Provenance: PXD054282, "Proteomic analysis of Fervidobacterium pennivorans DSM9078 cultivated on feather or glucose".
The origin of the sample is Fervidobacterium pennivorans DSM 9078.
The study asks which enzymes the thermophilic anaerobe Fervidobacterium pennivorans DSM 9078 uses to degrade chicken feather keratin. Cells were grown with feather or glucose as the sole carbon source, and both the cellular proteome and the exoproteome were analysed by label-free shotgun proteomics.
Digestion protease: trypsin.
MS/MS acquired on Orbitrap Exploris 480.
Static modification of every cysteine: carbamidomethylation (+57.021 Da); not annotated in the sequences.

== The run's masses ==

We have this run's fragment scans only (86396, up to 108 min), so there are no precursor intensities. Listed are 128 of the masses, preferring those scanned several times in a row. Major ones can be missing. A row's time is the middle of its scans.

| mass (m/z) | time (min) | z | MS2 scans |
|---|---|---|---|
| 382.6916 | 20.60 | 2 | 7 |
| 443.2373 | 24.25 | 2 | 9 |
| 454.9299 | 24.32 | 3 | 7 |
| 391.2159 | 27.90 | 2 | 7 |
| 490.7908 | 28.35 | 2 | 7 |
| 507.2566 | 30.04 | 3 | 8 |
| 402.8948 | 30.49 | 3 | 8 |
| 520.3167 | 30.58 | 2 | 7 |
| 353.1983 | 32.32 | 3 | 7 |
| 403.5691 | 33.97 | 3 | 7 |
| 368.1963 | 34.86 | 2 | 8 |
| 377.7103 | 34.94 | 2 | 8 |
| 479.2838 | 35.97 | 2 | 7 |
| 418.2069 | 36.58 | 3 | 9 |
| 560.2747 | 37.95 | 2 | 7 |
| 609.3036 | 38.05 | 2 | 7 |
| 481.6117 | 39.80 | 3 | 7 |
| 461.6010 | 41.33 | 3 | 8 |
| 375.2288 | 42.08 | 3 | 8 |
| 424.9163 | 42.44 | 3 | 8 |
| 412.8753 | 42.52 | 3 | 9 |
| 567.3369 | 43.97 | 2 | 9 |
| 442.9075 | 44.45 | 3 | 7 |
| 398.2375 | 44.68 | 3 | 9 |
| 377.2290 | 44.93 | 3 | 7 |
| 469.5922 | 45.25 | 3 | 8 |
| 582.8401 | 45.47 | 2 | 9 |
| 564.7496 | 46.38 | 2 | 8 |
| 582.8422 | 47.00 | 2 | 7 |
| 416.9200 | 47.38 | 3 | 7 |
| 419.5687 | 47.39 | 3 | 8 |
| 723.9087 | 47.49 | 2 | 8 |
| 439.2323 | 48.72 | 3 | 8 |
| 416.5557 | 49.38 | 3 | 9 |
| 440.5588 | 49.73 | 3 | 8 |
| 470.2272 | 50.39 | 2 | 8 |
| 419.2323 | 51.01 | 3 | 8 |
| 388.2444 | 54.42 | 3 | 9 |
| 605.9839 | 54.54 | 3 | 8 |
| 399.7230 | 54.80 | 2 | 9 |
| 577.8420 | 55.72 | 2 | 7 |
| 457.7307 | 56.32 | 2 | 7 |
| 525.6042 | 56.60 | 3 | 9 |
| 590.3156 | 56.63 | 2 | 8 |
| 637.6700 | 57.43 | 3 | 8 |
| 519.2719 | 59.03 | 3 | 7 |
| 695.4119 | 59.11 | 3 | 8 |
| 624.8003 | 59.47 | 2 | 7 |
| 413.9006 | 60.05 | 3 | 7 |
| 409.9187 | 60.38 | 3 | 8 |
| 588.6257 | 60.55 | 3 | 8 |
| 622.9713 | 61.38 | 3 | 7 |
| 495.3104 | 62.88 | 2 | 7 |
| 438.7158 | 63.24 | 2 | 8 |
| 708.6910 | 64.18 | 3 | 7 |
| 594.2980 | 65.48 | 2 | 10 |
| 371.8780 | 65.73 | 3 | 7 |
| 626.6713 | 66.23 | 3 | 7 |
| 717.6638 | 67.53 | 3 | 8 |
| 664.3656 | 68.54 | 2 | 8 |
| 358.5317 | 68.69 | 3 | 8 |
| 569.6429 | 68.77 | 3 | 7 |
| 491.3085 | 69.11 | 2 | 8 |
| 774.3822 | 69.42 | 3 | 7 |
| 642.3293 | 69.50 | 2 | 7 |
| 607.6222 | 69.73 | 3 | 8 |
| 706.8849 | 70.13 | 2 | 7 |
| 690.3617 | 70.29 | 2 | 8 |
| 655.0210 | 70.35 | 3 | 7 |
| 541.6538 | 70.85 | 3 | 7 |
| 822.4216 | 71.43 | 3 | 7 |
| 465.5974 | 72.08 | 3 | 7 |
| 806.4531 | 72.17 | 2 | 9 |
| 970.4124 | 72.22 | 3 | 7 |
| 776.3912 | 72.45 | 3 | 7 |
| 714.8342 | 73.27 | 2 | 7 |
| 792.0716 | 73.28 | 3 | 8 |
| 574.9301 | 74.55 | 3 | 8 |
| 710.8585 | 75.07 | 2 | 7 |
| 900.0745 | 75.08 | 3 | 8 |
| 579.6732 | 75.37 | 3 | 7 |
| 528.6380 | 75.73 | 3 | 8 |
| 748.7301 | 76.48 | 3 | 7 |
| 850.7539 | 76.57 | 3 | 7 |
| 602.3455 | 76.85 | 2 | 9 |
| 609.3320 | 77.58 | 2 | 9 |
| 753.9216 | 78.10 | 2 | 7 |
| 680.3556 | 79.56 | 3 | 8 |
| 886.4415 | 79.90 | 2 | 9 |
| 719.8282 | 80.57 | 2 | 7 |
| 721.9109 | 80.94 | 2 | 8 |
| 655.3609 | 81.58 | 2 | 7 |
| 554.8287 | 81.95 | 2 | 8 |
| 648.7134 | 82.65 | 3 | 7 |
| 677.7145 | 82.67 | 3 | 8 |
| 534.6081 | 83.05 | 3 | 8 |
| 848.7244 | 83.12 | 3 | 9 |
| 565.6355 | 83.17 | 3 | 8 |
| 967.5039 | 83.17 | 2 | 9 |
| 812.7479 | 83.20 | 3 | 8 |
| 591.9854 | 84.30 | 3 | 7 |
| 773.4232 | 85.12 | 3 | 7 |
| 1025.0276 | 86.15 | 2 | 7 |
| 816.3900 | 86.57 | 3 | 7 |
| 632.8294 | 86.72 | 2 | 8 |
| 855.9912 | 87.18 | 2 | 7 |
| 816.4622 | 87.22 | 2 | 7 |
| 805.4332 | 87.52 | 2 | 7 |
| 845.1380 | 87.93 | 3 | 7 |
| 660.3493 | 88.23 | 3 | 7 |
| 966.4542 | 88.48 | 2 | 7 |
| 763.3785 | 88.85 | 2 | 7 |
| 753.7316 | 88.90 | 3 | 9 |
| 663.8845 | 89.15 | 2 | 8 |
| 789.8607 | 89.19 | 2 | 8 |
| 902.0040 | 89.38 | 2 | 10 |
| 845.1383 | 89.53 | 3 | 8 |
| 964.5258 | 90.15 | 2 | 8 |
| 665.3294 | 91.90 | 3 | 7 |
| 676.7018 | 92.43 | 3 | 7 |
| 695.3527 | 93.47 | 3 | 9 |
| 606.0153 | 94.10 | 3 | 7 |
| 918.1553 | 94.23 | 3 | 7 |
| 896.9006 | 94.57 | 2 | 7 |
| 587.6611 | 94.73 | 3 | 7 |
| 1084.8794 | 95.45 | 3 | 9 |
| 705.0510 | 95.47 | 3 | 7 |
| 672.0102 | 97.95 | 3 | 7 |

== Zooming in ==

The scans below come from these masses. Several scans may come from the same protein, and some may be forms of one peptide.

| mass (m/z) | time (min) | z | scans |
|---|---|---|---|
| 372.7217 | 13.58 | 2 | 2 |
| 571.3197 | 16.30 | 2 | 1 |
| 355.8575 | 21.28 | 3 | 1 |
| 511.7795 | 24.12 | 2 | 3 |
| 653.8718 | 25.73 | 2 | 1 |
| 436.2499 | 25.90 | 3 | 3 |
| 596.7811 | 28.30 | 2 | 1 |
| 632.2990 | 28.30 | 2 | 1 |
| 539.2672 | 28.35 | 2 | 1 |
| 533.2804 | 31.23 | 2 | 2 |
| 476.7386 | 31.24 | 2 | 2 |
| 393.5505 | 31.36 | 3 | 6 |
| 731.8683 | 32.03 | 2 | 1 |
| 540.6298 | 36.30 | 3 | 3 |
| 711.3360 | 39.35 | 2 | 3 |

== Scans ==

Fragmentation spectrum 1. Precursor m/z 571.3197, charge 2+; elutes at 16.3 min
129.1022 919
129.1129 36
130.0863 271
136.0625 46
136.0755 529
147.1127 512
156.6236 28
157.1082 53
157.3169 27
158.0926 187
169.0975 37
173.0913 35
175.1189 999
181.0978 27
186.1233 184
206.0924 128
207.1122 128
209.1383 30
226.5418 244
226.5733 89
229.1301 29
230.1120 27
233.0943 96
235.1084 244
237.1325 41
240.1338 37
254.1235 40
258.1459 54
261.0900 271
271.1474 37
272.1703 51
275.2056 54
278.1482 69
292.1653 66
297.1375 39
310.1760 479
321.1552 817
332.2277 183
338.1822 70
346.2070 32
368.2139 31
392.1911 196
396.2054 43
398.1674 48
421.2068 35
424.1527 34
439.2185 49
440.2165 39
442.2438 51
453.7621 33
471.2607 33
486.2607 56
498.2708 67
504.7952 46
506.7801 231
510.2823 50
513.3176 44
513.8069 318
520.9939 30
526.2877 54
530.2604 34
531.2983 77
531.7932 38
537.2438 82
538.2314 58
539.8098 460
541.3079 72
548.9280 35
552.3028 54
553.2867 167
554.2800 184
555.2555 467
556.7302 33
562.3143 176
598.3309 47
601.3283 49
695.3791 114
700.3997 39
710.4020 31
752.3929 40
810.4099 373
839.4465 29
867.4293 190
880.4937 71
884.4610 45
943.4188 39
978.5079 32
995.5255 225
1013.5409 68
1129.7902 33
Ion assignments: 129.1022: y1-H2O, 129.1129: immonium R, 130.0863: y1-NH3, 147.1127: y1, 258.1459: a3, 275.2056: y2, 292.1653: y6-H2O++, 332.2277: y3, 442.2438: b4, 498.2708: b10++, 504.7952: y10-H2O++, 513.3176: a5, 513.8069: y10++, 541.3079: b5, 562.3143: precursor-H2O++, 598.3309: b6, 601.3283: y6, 695.3791: b7, 700.3997: y7, 810.4099: b8, 867.4293: b9, 978.5079: b10-NH3, 995.5255: b10
Interpretation: DGIRVGPDGKK
P(correct): 0.99
Alternatives: n/a

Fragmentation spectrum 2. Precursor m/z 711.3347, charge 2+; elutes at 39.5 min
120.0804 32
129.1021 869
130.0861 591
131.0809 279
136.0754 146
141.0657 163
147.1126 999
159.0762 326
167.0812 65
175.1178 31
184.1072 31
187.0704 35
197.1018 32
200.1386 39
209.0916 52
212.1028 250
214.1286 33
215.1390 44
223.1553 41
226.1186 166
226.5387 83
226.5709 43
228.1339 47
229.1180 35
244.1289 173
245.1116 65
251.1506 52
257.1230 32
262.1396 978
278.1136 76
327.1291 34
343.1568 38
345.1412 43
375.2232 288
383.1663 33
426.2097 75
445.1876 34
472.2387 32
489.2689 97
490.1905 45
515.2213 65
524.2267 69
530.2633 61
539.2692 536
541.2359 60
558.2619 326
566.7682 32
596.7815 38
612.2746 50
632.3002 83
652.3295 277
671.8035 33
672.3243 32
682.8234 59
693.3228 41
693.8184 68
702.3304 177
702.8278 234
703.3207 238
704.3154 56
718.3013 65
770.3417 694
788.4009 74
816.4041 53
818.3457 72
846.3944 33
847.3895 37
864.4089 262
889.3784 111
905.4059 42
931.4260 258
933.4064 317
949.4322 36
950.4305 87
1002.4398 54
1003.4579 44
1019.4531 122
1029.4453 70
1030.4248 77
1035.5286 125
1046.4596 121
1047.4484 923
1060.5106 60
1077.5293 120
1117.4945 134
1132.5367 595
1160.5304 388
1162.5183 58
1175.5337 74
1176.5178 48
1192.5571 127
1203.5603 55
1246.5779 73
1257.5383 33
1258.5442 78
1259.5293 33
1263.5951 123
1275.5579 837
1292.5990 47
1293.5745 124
Ion assignments: 129.1021: y1-H2O, 130.0861: y1-NH3, 131.0809: a2, 136.0754: immonium Y, 141.0657: b2-H2O, 147.1126: y1, 159.0762: b2, 187.0704: int. AD, 200.1386: int. NL-CO, 212.1028: b3-H2O, 214.1286: int. GR, 228.1339: int. NL, 229.1180: int. LD, 244.1289: y2-H2O, 245.1116: y2-NH3, 262.1396: y2, 278.1136: int. YN, 327.1291: b4-H2O, 345.1412: b4, 375.2232: y3, 426.2097: int. DGRP, 472.2387: y4-NH3, 489.2689: y4, 490.1905: int. PDYN, 515.2213: b10-H2O++, 524.2267: b10++, 530.2633: y9-H2O++, 539.2692: y9++, 541.2359: b6-NH3, 558.2619: b6, 596.7815: y10++, 632.3002: y11++, 652.3295: y5, 682.8234: y12++, 702.3304: precursor-H2O++, 702.8278: precursor-NH3++, 718.3013: int. PDYNLD, 770.3417: b8, 846.3944: y7-H2O, 847.3895: y7-NH3, 864.4089: y7, 905.4059: a9, 933.4064: b9, 1019.4531: a10, 1029.4453: b10-H2O, 1030.4248: b10-NH3, 1047.4484: b10, 1060.5106: y9-NH3, 1077.5293: y9, 1132.5367: a11, 1160.5304: b11, 1175.5337: y10-NH3, 1192.5571: y10, 1246.5779: y11-NH3, 1257.5383: b12-H2O, 1263.5951: y11, 1275.5579: b12
Interpretation: GTADGRPDYNLDK
P(correct): 0.99
Alternatives: n/a

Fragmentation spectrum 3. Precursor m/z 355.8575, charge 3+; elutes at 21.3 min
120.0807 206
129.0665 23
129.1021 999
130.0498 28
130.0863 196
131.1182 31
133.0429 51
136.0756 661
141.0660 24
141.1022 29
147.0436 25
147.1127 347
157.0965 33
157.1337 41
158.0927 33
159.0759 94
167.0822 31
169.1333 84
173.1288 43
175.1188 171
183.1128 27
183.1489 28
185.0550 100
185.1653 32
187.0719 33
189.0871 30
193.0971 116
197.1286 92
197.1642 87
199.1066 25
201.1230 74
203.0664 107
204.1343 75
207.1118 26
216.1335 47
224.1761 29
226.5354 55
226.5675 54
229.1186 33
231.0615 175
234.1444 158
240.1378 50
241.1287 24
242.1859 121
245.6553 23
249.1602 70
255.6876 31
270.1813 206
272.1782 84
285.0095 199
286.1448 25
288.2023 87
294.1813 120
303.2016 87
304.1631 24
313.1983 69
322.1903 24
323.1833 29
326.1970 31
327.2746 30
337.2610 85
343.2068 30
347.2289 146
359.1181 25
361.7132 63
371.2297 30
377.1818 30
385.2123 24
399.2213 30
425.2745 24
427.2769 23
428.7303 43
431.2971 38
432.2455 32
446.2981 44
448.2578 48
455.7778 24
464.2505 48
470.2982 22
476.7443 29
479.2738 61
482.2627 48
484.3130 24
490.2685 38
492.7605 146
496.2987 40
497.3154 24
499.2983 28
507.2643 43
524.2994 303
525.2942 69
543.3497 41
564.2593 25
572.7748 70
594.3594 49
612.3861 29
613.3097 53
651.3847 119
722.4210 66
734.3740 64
Ion assignments: 129.1021: y1-H2O, 130.0863: y1-NH3, 136.0756: immonium Y, 147.1127: y1, 201.1230: a2, 204.1343: y2, 229.1186: b2, 303.2016: y3, 326.1970: y6++, 359.1181: int. DDAG, 361.7132: y7++, 431.2971: y4, 448.2578: int. GYKV, 476.7443: y9++, 594.3594: y5, 651.3847: y6, 722.4210: y7
Interpretation: LDDAGYKVGK
P(correct): 0.99
Alternatives: n/a

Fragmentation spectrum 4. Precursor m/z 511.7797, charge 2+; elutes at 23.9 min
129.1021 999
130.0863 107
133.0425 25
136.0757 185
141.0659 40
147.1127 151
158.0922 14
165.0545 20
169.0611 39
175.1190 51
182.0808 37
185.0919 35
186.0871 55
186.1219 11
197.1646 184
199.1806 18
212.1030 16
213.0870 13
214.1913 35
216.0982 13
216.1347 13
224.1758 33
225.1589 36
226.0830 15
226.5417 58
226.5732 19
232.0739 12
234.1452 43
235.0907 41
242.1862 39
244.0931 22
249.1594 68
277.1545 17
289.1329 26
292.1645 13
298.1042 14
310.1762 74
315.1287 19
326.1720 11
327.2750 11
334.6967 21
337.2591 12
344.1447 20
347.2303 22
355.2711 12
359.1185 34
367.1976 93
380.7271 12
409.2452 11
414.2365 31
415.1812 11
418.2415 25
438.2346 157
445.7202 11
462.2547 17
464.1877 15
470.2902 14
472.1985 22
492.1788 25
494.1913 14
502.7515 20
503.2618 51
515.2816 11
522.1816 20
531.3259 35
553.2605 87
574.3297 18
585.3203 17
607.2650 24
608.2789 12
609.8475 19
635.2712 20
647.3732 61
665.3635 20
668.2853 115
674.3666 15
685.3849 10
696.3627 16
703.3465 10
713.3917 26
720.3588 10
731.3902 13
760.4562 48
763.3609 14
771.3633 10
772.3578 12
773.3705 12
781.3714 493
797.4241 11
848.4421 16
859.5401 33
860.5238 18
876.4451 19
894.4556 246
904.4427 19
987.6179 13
Ion assignments: 129.1021: y1-H2O, 130.0863: y1-NH3, 136.0757: immonium Y, 147.1127: y1, 214.1913: a2, 224.1758: b2-H2O, 225.1589: b2-NH3, 242.1862: b2, 244.0931: int. DAG, 292.1645: y2-H2O, 310.1762: y2, 327.2750: a3, 337.2591: b3-H2O, 344.1447: int. LDD, 355.2711: b3, 359.1185: int. DDAG, 367.1976: y3, 415.1812: int. LDDA, 438.2346: y4, 503.2618: precursor-NH3++, 553.2605: y5, 585.3203: b5, 668.2853: y6, 763.3609: y7-H2O, 781.3714: y7, 876.4451: b8, 894.4556: y8
Interpretation: KILDDAGYK
P(correct): 0.99
Alternatives: n/a

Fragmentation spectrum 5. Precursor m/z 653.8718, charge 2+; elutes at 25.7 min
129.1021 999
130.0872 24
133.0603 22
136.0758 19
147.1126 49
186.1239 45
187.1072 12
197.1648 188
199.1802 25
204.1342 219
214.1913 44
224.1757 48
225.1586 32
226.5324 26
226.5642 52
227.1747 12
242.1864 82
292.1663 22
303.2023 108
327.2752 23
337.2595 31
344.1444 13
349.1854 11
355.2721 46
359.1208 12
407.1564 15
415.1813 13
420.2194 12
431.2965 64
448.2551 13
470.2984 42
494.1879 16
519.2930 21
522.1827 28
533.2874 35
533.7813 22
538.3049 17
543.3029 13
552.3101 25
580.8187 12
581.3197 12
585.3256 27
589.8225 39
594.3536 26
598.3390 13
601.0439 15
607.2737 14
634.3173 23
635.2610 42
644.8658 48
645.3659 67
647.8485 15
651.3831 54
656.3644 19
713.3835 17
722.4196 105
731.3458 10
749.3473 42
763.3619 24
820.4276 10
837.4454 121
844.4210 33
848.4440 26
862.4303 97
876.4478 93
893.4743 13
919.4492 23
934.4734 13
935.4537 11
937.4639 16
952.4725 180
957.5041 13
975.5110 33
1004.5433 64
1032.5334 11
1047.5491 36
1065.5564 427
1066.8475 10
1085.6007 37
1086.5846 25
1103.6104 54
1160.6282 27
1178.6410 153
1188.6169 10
Compared with scan 3, this peptide measures about 241.18 Da heavier. Shared peaks include scan 3's y1, y2, y3, y4, y6 and y7. Moved by the same mass: scan 3's b2 to 470.2984 (b4 here).
Ion assignments: 129.1021: y1-H2O, 130.0872: y1-NH3, 136.0758: immonium Y, 147.1126: y1, 186.1239: y2-H2O, 187.1072: y2-NH3, 199.1802: int. IL-CO, 204.1342: y2, 214.1913: a2, 224.1757: b2-H2O, 225.1586: b2-NH3, 227.1747: int. IL, 242.1864: b2, 292.1663: int. YK, 303.2023: y3, 327.2752: a3, 337.2595: b3-H2O, 344.1444: int. LDD, 349.1854: int. GYK, 355.2721: b3, 359.1208: int. DDAG, 407.1564: int. DAGY, 415.1813: int. LDDA, 431.2965: y4, 448.2551: int. GYKV, 470.2984: b4, 533.2874: y10++, 543.3029: b10-H2O++, 552.3101: b10++, 580.8187: b11++, 581.3197: b11++ isotope, 585.3256: b5, 589.8225: y11++, 644.8658: precursor-H2O++, 645.3659: precursor-H2O++ isotope, 651.3831: y6, 656.3644: b6, 713.3835: b7, 722.4196: y7, 820.4276: y8-NH3, 837.4454: y8, 876.4478: b8, 935.4537: y9-NH3, 952.4725: y9, 1004.5433: b9, 1047.5491: y10-H2O, 1065.5564: y10, 1085.6007: b10-H2O, 1086.5846: b10-NH3, 1103.6104: b10, 1160.6282: b11, 1178.6410: y11
Interpretation: KILDDAGYKVGK
P(correct): 0.99
Alternatives: n/a

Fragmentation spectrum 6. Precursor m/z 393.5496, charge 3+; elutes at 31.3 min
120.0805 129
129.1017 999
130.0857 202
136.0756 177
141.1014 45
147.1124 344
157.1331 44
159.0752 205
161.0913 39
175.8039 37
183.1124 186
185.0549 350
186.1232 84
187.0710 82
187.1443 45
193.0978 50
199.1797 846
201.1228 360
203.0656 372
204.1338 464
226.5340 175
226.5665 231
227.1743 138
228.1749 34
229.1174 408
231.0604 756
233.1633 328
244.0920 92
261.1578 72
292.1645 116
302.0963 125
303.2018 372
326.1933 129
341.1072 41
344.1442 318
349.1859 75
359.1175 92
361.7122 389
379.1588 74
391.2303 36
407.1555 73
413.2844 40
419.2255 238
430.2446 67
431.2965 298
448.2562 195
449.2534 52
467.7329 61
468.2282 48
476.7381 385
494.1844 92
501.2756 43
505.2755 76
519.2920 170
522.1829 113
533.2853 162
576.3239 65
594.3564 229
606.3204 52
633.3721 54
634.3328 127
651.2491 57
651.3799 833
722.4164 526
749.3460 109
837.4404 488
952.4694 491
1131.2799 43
Compared with scan 3, the neutral mass is about 113.08 Da heavier. The peaks in common include scan 3's y3, y4, y5, y6, y6++, y7, y7++ and y9++.
Ion assignments: 129.1017: y1-H2O, 130.0857: y1-NH3, 136.0756: immonium Y, 147.1124: y1, 159.0752: int. DA-CO, 186.1232: y2-H2O, 187.0710: int. DA, 199.1797: a2, 201.1228: int. LD-CO, 203.0656: int. DD-CO, 204.1338: y2, 227.1743: b2, 228.1749: b2 isotope, 229.1174: int. LD, 231.0604: int. DD, 244.0920: int. DAG, 292.1645: int. YK, 302.0963: int. DDA, 303.2018: y3, 326.1933: y6++, 344.1442: int. LDD, 349.1859: int. GYK, 359.1175: int. DDAG, 361.7122: y7++, 391.2303: int. YKV, 407.1555: int. DAGY, 413.2844: y4-H2O, 419.2255: y8++, 431.2965: y4, 448.2562: int. GYKV, 467.7329: y9-H2O++, 468.2282: y9-NH3++, 476.7381: y9++, 533.2853: y10++, 594.3564: y5, 651.3799: y6, 722.4164: y7, 837.4404: y8, 952.4694: y9
Interpretation: ILDDAGYKVGK
P(correct): 0.90
Alternatives: n/a

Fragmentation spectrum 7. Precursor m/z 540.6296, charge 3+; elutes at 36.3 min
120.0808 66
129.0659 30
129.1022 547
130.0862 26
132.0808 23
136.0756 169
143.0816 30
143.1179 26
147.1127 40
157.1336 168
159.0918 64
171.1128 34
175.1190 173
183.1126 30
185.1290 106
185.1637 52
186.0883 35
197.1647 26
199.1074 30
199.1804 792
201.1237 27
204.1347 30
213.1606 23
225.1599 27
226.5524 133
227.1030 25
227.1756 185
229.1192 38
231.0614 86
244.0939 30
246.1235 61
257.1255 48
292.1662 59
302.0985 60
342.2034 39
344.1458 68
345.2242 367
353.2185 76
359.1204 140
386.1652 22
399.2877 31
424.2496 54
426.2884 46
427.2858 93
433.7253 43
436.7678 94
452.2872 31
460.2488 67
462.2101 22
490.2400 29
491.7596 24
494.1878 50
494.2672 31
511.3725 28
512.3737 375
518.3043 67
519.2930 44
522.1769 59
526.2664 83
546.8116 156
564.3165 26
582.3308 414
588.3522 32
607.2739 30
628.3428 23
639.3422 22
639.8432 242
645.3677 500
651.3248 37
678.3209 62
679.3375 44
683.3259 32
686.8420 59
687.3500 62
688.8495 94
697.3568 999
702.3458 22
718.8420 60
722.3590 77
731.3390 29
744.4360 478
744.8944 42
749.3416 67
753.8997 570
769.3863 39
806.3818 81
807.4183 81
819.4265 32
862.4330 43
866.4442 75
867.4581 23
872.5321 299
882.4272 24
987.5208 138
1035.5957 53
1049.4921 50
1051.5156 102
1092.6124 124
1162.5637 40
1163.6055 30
Compared with scan 6, the neutral mass is about 441.24 Da heavier. Shared peaks include scan 6's b2. Shifted by that mass: scan 6's y1 to 588.3522 (y5 here), y2 to 645.3677 (y6 here), y3 to 744.4360 (y7 here), y4 to 872.5321 (y8 here), y5 to 1035.5957 (y9 here).
Ion assignments: 129.0659: int. AG, 136.0756: immonium Y, 143.1179: int. GI-CO, 171.1128: int. GI, 175.1190: y1, 199.1804: a2, 201.1237: int. LD-CO, 227.1756: b2, 229.1192: int. LD, 231.0614: int. DD, 244.0939: int. DAG, 292.1662: int. YK, 302.0985: int. DDA, 342.2034: b3, 344.1458: int. LDD, 345.2242: y3, 359.1204: int. DDAG, 436.7678: y8++, 460.2488: y4, 518.3043: y9++, 546.8116: y10++, 582.3308: y11++, 588.3522: y5, 628.3428: y6-NH3, 639.8432: y12++, 645.3677: y6, 688.8495: y13-NH3++, 697.3568: y13++, 744.4360: y7, 744.8944: y14-H2O++, 753.8997: y14++, 872.5321: y8, 1035.5957: y9, 1092.6124: y10
Interpretation: ILDDAGYKVGKDGIR
P(correct): 0.99
Alternatives: n/a

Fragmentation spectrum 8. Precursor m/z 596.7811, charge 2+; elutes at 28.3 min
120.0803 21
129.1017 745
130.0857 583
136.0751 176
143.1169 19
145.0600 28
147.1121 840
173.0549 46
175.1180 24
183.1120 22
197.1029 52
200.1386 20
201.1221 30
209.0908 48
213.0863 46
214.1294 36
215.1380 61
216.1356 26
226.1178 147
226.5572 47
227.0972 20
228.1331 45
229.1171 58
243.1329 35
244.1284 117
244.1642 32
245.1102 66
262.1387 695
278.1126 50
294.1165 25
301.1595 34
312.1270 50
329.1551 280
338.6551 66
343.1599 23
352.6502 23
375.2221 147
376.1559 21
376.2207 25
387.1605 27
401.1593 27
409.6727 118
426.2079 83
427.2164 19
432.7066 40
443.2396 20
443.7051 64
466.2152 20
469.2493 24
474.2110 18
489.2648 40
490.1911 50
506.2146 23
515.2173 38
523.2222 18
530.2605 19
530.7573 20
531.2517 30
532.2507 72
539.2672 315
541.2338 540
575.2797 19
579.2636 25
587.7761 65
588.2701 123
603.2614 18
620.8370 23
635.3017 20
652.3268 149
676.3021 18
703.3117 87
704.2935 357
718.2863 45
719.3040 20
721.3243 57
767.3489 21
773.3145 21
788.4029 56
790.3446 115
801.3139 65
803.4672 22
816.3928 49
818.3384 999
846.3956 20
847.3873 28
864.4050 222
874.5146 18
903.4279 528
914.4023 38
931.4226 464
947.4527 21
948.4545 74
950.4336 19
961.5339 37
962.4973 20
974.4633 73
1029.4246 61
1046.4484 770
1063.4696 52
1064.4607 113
Compared with scan 2, this peptide measures about 229.11 Da lighter. Shared peaks include that scan's y1, y2, y3, y4, y5, y7 and y9++. Moved by the same mass, divided by the ion's charge: scan 2's b6 to 329.1551 (b3 here), b8 to 541.2338 (b5 here), b9 to 704.2935 (b6 here), b10 to 818.3384 (b7 here), b10++ to 409.6727 (b7++ here).
Ion assignments: 129.1017: y1-H2O, 130.0857: y1-NH3, 136.0751: immonium Y, 145.0600: a2, 147.1121: y1, 173.0549: b2, 200.1386: int. NL-CO, 201.1221: int. LD-CO, 213.0863: int. PD, 214.1294: int. GR, 228.1331: int. NL, 229.1171: int. LD, 244.1284: y2-H2O, 245.1102: y2-NH3, 262.1387: y2, 278.1126: int. YN, 301.1595: a3, 312.1270: b3-NH3, 329.1551: b3, 343.1599: int. NLD, 352.6502: b6++, 375.2221: y3, 401.1593: b7-NH3++, 409.6727: b7++, 426.2079: b4, 432.7066: y7++, 466.2152: b8++, 489.2648: y4, 490.1911: int. PDYN, 515.2173: b9-NH3++, 523.2222: b5-H2O, 530.2605: y9-H2O++, 530.7573: y9-NH3++, 532.2507: int. RPDY, 539.2672: y9++, 541.2338: b5, 587.7761: precursor-H2O++, 588.2701: precursor-NH3++, 635.3017: y5-NH3, 652.3268: y5, 676.3021: a6, 704.2935: b6, 767.3489: y6, 790.3446: a7, 801.3139: b7-NH3, 818.3384: b7, 846.3956: y7-H2O, 847.3873: y7-NH3, 864.4050: y7, 903.4279: a8, 914.4023: b8-NH3, 931.4226: b8, 1029.4246: b9-NH3, 1046.4484: b9
Interpretation: DGRPDYNLDK
P(correct): 0.99
Alternatives: n/a

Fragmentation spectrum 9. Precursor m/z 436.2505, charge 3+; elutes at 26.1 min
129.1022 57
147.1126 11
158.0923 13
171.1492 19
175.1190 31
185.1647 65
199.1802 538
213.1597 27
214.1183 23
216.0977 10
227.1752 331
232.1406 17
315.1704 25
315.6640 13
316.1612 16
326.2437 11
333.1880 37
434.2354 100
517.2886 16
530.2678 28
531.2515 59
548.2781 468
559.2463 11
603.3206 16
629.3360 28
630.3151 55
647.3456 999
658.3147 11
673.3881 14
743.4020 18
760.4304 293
Ion assignments: no assignments
Interpretation: unknown

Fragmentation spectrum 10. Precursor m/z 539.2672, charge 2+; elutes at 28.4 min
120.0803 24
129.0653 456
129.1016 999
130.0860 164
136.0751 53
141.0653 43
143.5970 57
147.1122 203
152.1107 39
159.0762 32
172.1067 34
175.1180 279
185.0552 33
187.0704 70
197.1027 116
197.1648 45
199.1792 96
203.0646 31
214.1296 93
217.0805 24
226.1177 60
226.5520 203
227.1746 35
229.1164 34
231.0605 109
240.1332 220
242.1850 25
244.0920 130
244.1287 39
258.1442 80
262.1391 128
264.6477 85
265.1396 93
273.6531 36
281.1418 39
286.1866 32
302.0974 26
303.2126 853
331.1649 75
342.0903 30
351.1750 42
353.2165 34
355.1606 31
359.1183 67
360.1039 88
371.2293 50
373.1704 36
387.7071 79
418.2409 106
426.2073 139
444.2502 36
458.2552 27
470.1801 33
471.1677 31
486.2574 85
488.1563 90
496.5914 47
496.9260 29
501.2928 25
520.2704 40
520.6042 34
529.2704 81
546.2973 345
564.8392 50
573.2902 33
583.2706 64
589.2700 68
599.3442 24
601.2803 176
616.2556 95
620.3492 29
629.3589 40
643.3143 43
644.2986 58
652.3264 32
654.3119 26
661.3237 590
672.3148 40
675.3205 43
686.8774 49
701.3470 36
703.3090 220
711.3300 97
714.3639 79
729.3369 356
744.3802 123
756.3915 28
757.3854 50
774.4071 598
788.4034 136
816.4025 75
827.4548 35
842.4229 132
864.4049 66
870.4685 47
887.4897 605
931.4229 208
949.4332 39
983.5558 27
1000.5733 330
Relative to scan 8, the neutral mass is about 115.03 Da lighter. Recurring here: scan 8's y1, y2, y5 and y7. Moved by the same mass: scan 8's b3 to 214.1296 (b2 here), b5 to 426.2073 (b4 here), b6 to 589.2700 (b5 here), b7 to 703.3090 (b6 here), b8 to 816.4025 (b7 here).
Ion assignments: 129.1016: y1-H2O, 130.0860: y1-NH3, 136.0751: immonium Y, 147.1122: y1, 197.1027: b2-NH3, 214.1296: b2, 244.1287: y2-H2O, 262.1391: y2, 426.2073: b4, 589.2700: b5, 652.3264: y5, 675.3205: a6, 703.3090: b6, 788.4034: a7, 816.4025: b7, 864.4049: y7, 931.4229: b8
Interpretation: GRPDYNLDK
P(correct): 0.75
Alternatives: anything else, 0.25

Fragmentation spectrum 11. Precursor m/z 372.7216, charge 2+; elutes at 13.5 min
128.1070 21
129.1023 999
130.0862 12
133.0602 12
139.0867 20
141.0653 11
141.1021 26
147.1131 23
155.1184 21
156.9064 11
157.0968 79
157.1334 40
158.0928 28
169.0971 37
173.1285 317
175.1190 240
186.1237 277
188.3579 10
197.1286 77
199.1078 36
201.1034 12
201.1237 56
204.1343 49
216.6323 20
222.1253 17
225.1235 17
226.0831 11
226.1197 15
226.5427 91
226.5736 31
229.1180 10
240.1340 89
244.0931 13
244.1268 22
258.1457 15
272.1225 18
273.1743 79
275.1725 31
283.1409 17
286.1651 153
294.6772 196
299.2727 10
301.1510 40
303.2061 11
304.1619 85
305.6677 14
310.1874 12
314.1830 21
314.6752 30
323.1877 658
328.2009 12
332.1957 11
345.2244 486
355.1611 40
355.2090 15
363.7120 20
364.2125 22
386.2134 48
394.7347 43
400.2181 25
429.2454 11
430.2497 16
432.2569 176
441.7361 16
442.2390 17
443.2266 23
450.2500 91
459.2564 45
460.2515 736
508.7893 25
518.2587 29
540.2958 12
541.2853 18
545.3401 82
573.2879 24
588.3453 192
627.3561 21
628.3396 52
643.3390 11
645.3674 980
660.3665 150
Compared with scan 7, the neutral mass is about 875.44 Da lighter. Shared peaks include that scan's y1, y3, y4, y5 and y6.
Ion assignments: 129.1023: a2, 139.0867: b2-H2O, 157.0968: b2, 158.0928: y1-NH3, 175.1190: y1, 186.1237: int. GK, 244.1268: int. KD, 286.1651: y5-NH3++, 294.6772: y5++, 301.1510: int. GKD, 314.1830: y6-H2O++, 314.6752: y6-NH3++, 323.1877: y6++, 328.2009: y3-NH3, 345.2244: y3, 363.7120: precursor-H2O++, 364.2125: precursor-NH3++, 400.2181: b4, 442.2390: y4-H2O, 443.2266: y4-NH3, 460.2515: y4, 588.3453: y5, 627.3561: y6-H2O, 628.3396: y6-NH3, 645.3674: y6
Interpretation: VGKDGIR
P(correct): 0.98
Alternatives: n/a

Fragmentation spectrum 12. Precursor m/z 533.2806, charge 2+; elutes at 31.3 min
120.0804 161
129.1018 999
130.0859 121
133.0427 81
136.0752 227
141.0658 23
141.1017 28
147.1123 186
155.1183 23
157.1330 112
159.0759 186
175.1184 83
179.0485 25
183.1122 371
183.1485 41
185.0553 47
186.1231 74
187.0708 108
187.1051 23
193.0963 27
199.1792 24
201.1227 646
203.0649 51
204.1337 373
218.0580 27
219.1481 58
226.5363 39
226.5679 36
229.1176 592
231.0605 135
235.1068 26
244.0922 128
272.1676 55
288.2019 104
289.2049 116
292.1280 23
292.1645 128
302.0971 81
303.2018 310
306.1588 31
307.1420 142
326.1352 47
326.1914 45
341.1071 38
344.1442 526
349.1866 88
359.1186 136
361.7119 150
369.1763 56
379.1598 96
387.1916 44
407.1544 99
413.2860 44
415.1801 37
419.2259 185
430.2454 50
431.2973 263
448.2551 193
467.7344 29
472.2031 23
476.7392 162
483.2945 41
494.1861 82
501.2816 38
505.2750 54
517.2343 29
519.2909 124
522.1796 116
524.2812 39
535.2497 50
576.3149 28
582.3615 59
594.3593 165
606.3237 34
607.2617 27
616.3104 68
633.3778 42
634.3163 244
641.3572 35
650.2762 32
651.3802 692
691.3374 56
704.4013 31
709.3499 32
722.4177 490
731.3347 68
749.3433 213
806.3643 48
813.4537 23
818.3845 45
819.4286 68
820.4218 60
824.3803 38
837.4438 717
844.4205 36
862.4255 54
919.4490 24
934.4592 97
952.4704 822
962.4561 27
The same neutral mass as scan 3, at another charge, but 10 min later. The peaks in common include scan 3's y3, y4, y5, y6, y6++, y7, y7++ and y9++.
Ion assignments: 129.1018: y1-H2O, 130.0859: y1-NH3, 136.0752: immonium Y, 147.1123: y1, 159.0759: int. DA-CO, 186.1231: y2-H2O, 187.0708: int. DA, 187.1051: y2-NH3, 201.1227: a2, 203.0649: int. DD-CO, 204.1337: y2, 229.1176: b2, 231.0605: int. DD, 244.0922: int. DAG, 292.1280: int. AGY, 292.1645: int. YK, 302.0971: int. DDA, 303.2018: y3, 326.1352: b3-H2O, 326.1914: y6++, 344.1442: b3, 349.1866: int. GYK, 359.1186: int. DDAG, 361.7119: y7++, 407.1544: int. DAGY, 413.2860: y4-H2O, 415.1801: b4, 419.2259: y8++, 431.2973: y4, 448.2551: int. GYKV, 467.7344: y9-H2O++, 472.2031: b5, 476.7392: y9++, 594.3593: y5, 651.3802: y6, 722.4177: y7, 819.4286: y8-H2O, 820.4218: y8-NH3, 837.4438: y8, 844.4205: b8-H2O, 862.4255: b8, 919.4490: b9, 934.4592: y9-H2O, 952.4704: y9
Interpretation: LDDAGYKVGK
P(correct): 0.99
Alternatives: n/a

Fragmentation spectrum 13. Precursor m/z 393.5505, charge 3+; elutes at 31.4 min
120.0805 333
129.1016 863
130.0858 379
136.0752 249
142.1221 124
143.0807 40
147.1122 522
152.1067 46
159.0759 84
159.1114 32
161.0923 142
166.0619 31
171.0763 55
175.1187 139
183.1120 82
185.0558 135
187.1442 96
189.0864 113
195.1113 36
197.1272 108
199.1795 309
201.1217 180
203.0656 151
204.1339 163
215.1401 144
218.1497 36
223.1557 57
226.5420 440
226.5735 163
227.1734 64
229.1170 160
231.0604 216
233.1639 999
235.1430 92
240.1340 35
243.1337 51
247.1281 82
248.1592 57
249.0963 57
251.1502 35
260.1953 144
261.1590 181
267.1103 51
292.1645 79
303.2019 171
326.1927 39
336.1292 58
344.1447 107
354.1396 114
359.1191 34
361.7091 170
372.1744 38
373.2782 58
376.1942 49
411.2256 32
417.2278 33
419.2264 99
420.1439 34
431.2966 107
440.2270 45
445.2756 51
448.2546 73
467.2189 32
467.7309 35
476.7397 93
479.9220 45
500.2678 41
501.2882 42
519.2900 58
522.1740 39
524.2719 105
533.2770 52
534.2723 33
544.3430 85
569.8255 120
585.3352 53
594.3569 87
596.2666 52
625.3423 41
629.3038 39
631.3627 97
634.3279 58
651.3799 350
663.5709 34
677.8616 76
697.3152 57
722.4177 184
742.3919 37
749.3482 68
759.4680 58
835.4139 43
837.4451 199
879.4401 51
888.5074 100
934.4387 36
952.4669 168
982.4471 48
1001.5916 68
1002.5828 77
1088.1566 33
The same precursor as scan 6 and at about the same time. Recurring here: scan 6's y6++, y7, y7++, y8, y8++, y9, y9++ and y10++.
Ion assignments: 129.1016: y1-H2O, 130.0858: y1-NH3, 136.0752: immonium Y, 147.1122: y1, 152.1067: y3++, 199.1795: a2, 204.1339: y2, 227.1734: b2, 303.2019: y3, 326.1927: y6++, 344.1447: int. LDD, 359.1191: int. DDAG, 361.7091: y7++, 419.2264: y8++, 431.2966: y4, 448.2546: int. GYKV, 467.7309: y9-H2O++, 476.7397: y9++, 524.2719: y10-H2O++, 533.2770: y10++, 594.3569: y5, 651.3799: y6, 722.4177: y7, 837.4451: y8, 952.4669: y9
Interpretation: ILDDAGYKVGK
P(correct): 0.99
Alternatives: n/a

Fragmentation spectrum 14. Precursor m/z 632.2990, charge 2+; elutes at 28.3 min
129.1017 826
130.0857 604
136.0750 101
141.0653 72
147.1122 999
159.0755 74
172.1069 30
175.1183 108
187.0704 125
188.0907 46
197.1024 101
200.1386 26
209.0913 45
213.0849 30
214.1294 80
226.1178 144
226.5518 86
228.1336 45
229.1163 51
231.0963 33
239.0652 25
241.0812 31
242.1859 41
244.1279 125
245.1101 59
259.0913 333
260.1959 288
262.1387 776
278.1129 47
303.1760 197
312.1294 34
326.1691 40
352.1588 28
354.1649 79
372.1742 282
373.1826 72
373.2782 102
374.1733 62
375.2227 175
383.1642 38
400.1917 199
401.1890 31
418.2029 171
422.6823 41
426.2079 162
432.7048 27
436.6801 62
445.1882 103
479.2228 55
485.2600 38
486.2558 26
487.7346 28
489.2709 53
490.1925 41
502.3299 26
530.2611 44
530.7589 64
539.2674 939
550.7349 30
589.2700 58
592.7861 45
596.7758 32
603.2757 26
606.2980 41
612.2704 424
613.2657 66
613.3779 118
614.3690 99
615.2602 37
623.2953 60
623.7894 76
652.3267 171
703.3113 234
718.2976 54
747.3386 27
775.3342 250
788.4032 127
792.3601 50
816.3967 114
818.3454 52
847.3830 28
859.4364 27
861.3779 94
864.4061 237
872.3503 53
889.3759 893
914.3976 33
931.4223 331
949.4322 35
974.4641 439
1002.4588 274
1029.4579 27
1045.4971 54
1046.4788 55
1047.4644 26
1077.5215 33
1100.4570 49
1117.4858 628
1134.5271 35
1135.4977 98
Compared with scan 8, this peptide measures about 71.04 Da heavier. Recurring here: that scan's y1, y2, y3, y5, y7, y7++ and y9++. Shifted by that mass, divided by the ion's charge: that scan's b3 to 400.1917 (b4 here), b5 to 612.2704 (b6 here), b6 to 775.3342 (b7 here), b7 to 889.3759 (b8 here), b7++ to 445.1882 (b8++ here).
Ion assignments: 129.1017: y1-H2O, 130.0857: y1-NH3, 136.0750: immonium Y, 147.1122: y1, 159.0755: a2, 187.0704: b2, 200.1386: int. NL-CO, 213.0849: int. PD, 214.1294: int. GR, 228.1336: int. NL, 229.1163: int. LD, 244.1279: y2-H2O, 245.1101: y2-NH3, 262.1387: y2, 278.1129: int. YN, 375.2227: y3, 383.1642: b4-NH3, 400.1917: b4, 426.2079: int. DGRP, 432.7048: y7++, 436.6801: b8-NH3++, 445.1882: b8++, 490.1925: int. PDYN, 530.2611: y9-H2O++, 530.7589: y9-NH3++, 539.2674: y9++, 550.7349: b10-NH3++, 596.7758: y10++, 603.2757: int. PDYNL, 612.2704: b6, 623.2953: precursor-H2O++, 623.7894: precursor-NH3++, 652.3267: y5, 718.2976: int. PDYNLD, 747.3386: a7, 775.3342: b7, 847.3830: y7-NH3, 861.3779: a8, 864.4061: y7, 872.3503: b8-NH3, 889.3759: b8, 974.4641: a9, 1002.4588: b9, 1077.5215: y9, 1100.4570: b10-NH3, 1117.4858: b10
Interpretation: ADGRPDYNLDK
P(correct): 0.99
Alternatives: n/a

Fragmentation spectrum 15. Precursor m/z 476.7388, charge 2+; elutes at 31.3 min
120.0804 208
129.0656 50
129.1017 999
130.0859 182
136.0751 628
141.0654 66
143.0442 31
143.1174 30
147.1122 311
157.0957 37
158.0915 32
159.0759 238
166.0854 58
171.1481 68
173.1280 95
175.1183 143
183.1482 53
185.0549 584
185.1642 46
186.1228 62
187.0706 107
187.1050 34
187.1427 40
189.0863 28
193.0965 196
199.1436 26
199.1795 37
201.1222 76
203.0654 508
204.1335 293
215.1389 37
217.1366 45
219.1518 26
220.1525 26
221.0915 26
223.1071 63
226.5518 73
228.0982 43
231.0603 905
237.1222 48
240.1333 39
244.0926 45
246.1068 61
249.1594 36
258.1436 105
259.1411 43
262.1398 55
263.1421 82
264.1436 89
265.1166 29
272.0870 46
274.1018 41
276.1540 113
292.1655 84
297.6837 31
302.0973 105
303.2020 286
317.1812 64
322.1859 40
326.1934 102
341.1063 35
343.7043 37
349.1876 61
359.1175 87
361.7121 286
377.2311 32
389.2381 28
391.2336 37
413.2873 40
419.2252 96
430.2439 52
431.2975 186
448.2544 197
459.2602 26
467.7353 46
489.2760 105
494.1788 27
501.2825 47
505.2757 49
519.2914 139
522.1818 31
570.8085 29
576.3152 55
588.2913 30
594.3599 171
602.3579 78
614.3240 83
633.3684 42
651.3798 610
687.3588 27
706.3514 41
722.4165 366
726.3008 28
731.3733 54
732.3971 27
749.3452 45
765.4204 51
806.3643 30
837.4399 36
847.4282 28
Compared with scan 12, this peptide measures about 113.08 Da lighter. Shared peaks include scan 12's y4, y5, y6, y6++, y7, y7++, y8 and y8++. Shifted by that mass: that scan's b3 to 231.0603 (b2 here), b4 to 302.0973 (b3 here), b5 to 359.1175 (b4 here), b8 to 749.3452 (b7 here), b9 to 806.3643 (b8 here).
Ion assignments: 129.0656: int. AG, 129.1017: y1-H2O, 130.0859: y1-NH3, 136.0751: immonium Y, 147.1122: y1, 157.0957: int. VG, 159.0759: int. DA-CO, 186.1228: y2-H2O, 187.0706: int. DA, 187.1050: y2-NH3, 193.0965: int. GY-CO, 203.0654: a2, 204.1335: y2, 221.0915: int. GY, 231.0603: b2, 244.0926: int. DAG, 274.1018: a3, 292.1655: int. YK, 297.6837: y5++, 302.0973: b3, 303.2020: y3, 326.1934: y6++, 341.1063: b4-H2O, 349.1876: int. GYK, 359.1175: b4, 361.7121: y7++, 391.2336: int. YKV, 413.2873: y4-H2O, 419.2252: y8++, 431.2975: y4, 448.2544: int. GYKV, 467.7353: precursor-H2O++, 522.1818: b5, 594.3599: y5, 651.3798: y6, 722.4165: y7, 749.3452: b7, 806.3643: b8, 837.4399: y8
Interpretation: DDAGYKVGK
P(correct): 0.99
Alternatives: n/a

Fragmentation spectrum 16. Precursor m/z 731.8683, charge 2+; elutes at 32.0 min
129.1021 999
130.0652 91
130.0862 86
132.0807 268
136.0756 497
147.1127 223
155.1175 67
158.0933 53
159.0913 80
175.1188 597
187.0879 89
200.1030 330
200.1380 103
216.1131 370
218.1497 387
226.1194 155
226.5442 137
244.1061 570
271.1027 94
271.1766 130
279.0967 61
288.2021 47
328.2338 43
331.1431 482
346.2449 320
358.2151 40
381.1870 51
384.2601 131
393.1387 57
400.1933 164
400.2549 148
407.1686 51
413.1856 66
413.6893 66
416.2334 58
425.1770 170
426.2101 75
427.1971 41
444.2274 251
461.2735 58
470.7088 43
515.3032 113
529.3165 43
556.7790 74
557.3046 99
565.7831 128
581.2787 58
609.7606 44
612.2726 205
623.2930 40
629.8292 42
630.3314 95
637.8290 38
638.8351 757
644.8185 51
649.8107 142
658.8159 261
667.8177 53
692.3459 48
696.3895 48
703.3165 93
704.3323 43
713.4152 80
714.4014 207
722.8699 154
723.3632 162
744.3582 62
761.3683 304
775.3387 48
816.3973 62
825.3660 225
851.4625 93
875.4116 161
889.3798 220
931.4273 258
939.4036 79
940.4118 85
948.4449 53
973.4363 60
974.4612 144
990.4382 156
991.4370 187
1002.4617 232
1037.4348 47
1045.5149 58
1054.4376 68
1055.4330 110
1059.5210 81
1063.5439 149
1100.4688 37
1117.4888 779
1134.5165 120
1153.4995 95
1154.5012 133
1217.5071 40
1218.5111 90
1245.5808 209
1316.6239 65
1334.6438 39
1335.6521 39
Against scan 14, the neutral mass is about 199.14 Da heavier. Shared peaks include that scan's b4, b6, b7, b8, b9, b10 and y1. Shifted by that mass, divided by the ion's charge: scan 14's y2 to 461.2735 (y4 here), y5 to 851.4625 (y7 here), y7 to 1063.5439 (y9 here), y9++ to 638.8351 (y11++ here).
Ion assignments: 129.1021: y1-H2O, 130.0862: y1-NH3, 136.0756: immonium Y, 147.1127: y1, 200.1380: y2-H2O, 218.1497: y2, 328.2338: y3-H2O, 346.2449: y3, 393.1387: int. DYN, 400.1933: b4, 426.2101: int. DGRP, 461.2735: y4, 612.2726: b6, 623.2930: b11++, 629.8292: y11-H2O++, 638.8351: y11++, 649.8107: b12-H2O++, 658.8159: b12++, 775.3387: b7, 851.4625: y7, 889.3798: b8, 1002.4617: b9, 1063.5439: y9, 1100.4688: b10-NH3, 1117.4888: b10, 1245.5808: b11, 1316.6239: b12
Interpretation: ADGRPDYNLDKAK
P(correct): 0.99
Alternatives: n/a

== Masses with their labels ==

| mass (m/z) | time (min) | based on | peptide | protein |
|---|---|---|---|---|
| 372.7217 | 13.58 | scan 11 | VGKDGIR | ABC-type dipeptide transport system, periplasmic component (H9UAK6) |
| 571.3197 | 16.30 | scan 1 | DGIRVGPDGKK | ABC-type dipeptide transport system, periplasmic component (H9UAK6) |
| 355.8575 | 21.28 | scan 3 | LDDAGYKVGK | ABC-type dipeptide transport system, periplasmic component (H9UAK6) |
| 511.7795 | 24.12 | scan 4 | KILDDAGYK | ABC-type dipeptide transport system, periplasmic component (H9UAK6) |
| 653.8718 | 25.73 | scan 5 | KILDDAGYKVGK | ABC-type dipeptide transport system, periplasmic component (H9UAK6) |
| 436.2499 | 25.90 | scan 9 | no label | - |
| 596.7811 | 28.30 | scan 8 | DGRPDYNLDK | ABC-type dipeptide transport system, periplasmic component (H9UAK6) |
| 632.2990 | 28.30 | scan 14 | ADGRPDYNLDK | ABC-type dipeptide transport system, periplasmic component (H9UAK6) |
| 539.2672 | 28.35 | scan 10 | GRPDYNLDK (uncertain) | ABC-type dipeptide transport system, periplasmic component (H9UAK6), if the peptide is right |
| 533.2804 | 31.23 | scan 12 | LDDAGYKVGK | ABC-type dipeptide transport system, periplasmic component (H9UAK6) |
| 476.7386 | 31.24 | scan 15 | DDAGYKVGK | ABC-type dipeptide transport system, periplasmic component (H9UAK6) |
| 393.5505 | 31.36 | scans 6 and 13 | ILDDAGYKVGK | ABC-type dipeptide transport system, periplasmic component (H9UAK6) |
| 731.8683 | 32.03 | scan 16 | ADGRPDYNLDKAK | ABC-type dipeptide transport system, periplasmic component (H9UAK6) |
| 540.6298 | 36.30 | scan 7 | ILDDAGYKVGKDGIR | ABC-type dipeptide transport system, periplasmic component (H9UAK6) |
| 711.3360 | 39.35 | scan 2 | GTADGRPDYNLDK | ABC-type dipeptide transport system, periplasmic component (H9UAK6) |

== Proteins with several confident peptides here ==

- Scans 1, 2, 3, 4, 5, 6, 7, 8, 11, 12, 13, 14, 15 and 16: 12 peptides of ABC-type dipeptide transport system, periplasmic component (Ferpe_0409, H9UAK6). These scans cover residues 353-390 of its 604 residues. Scan 10 may belong here too.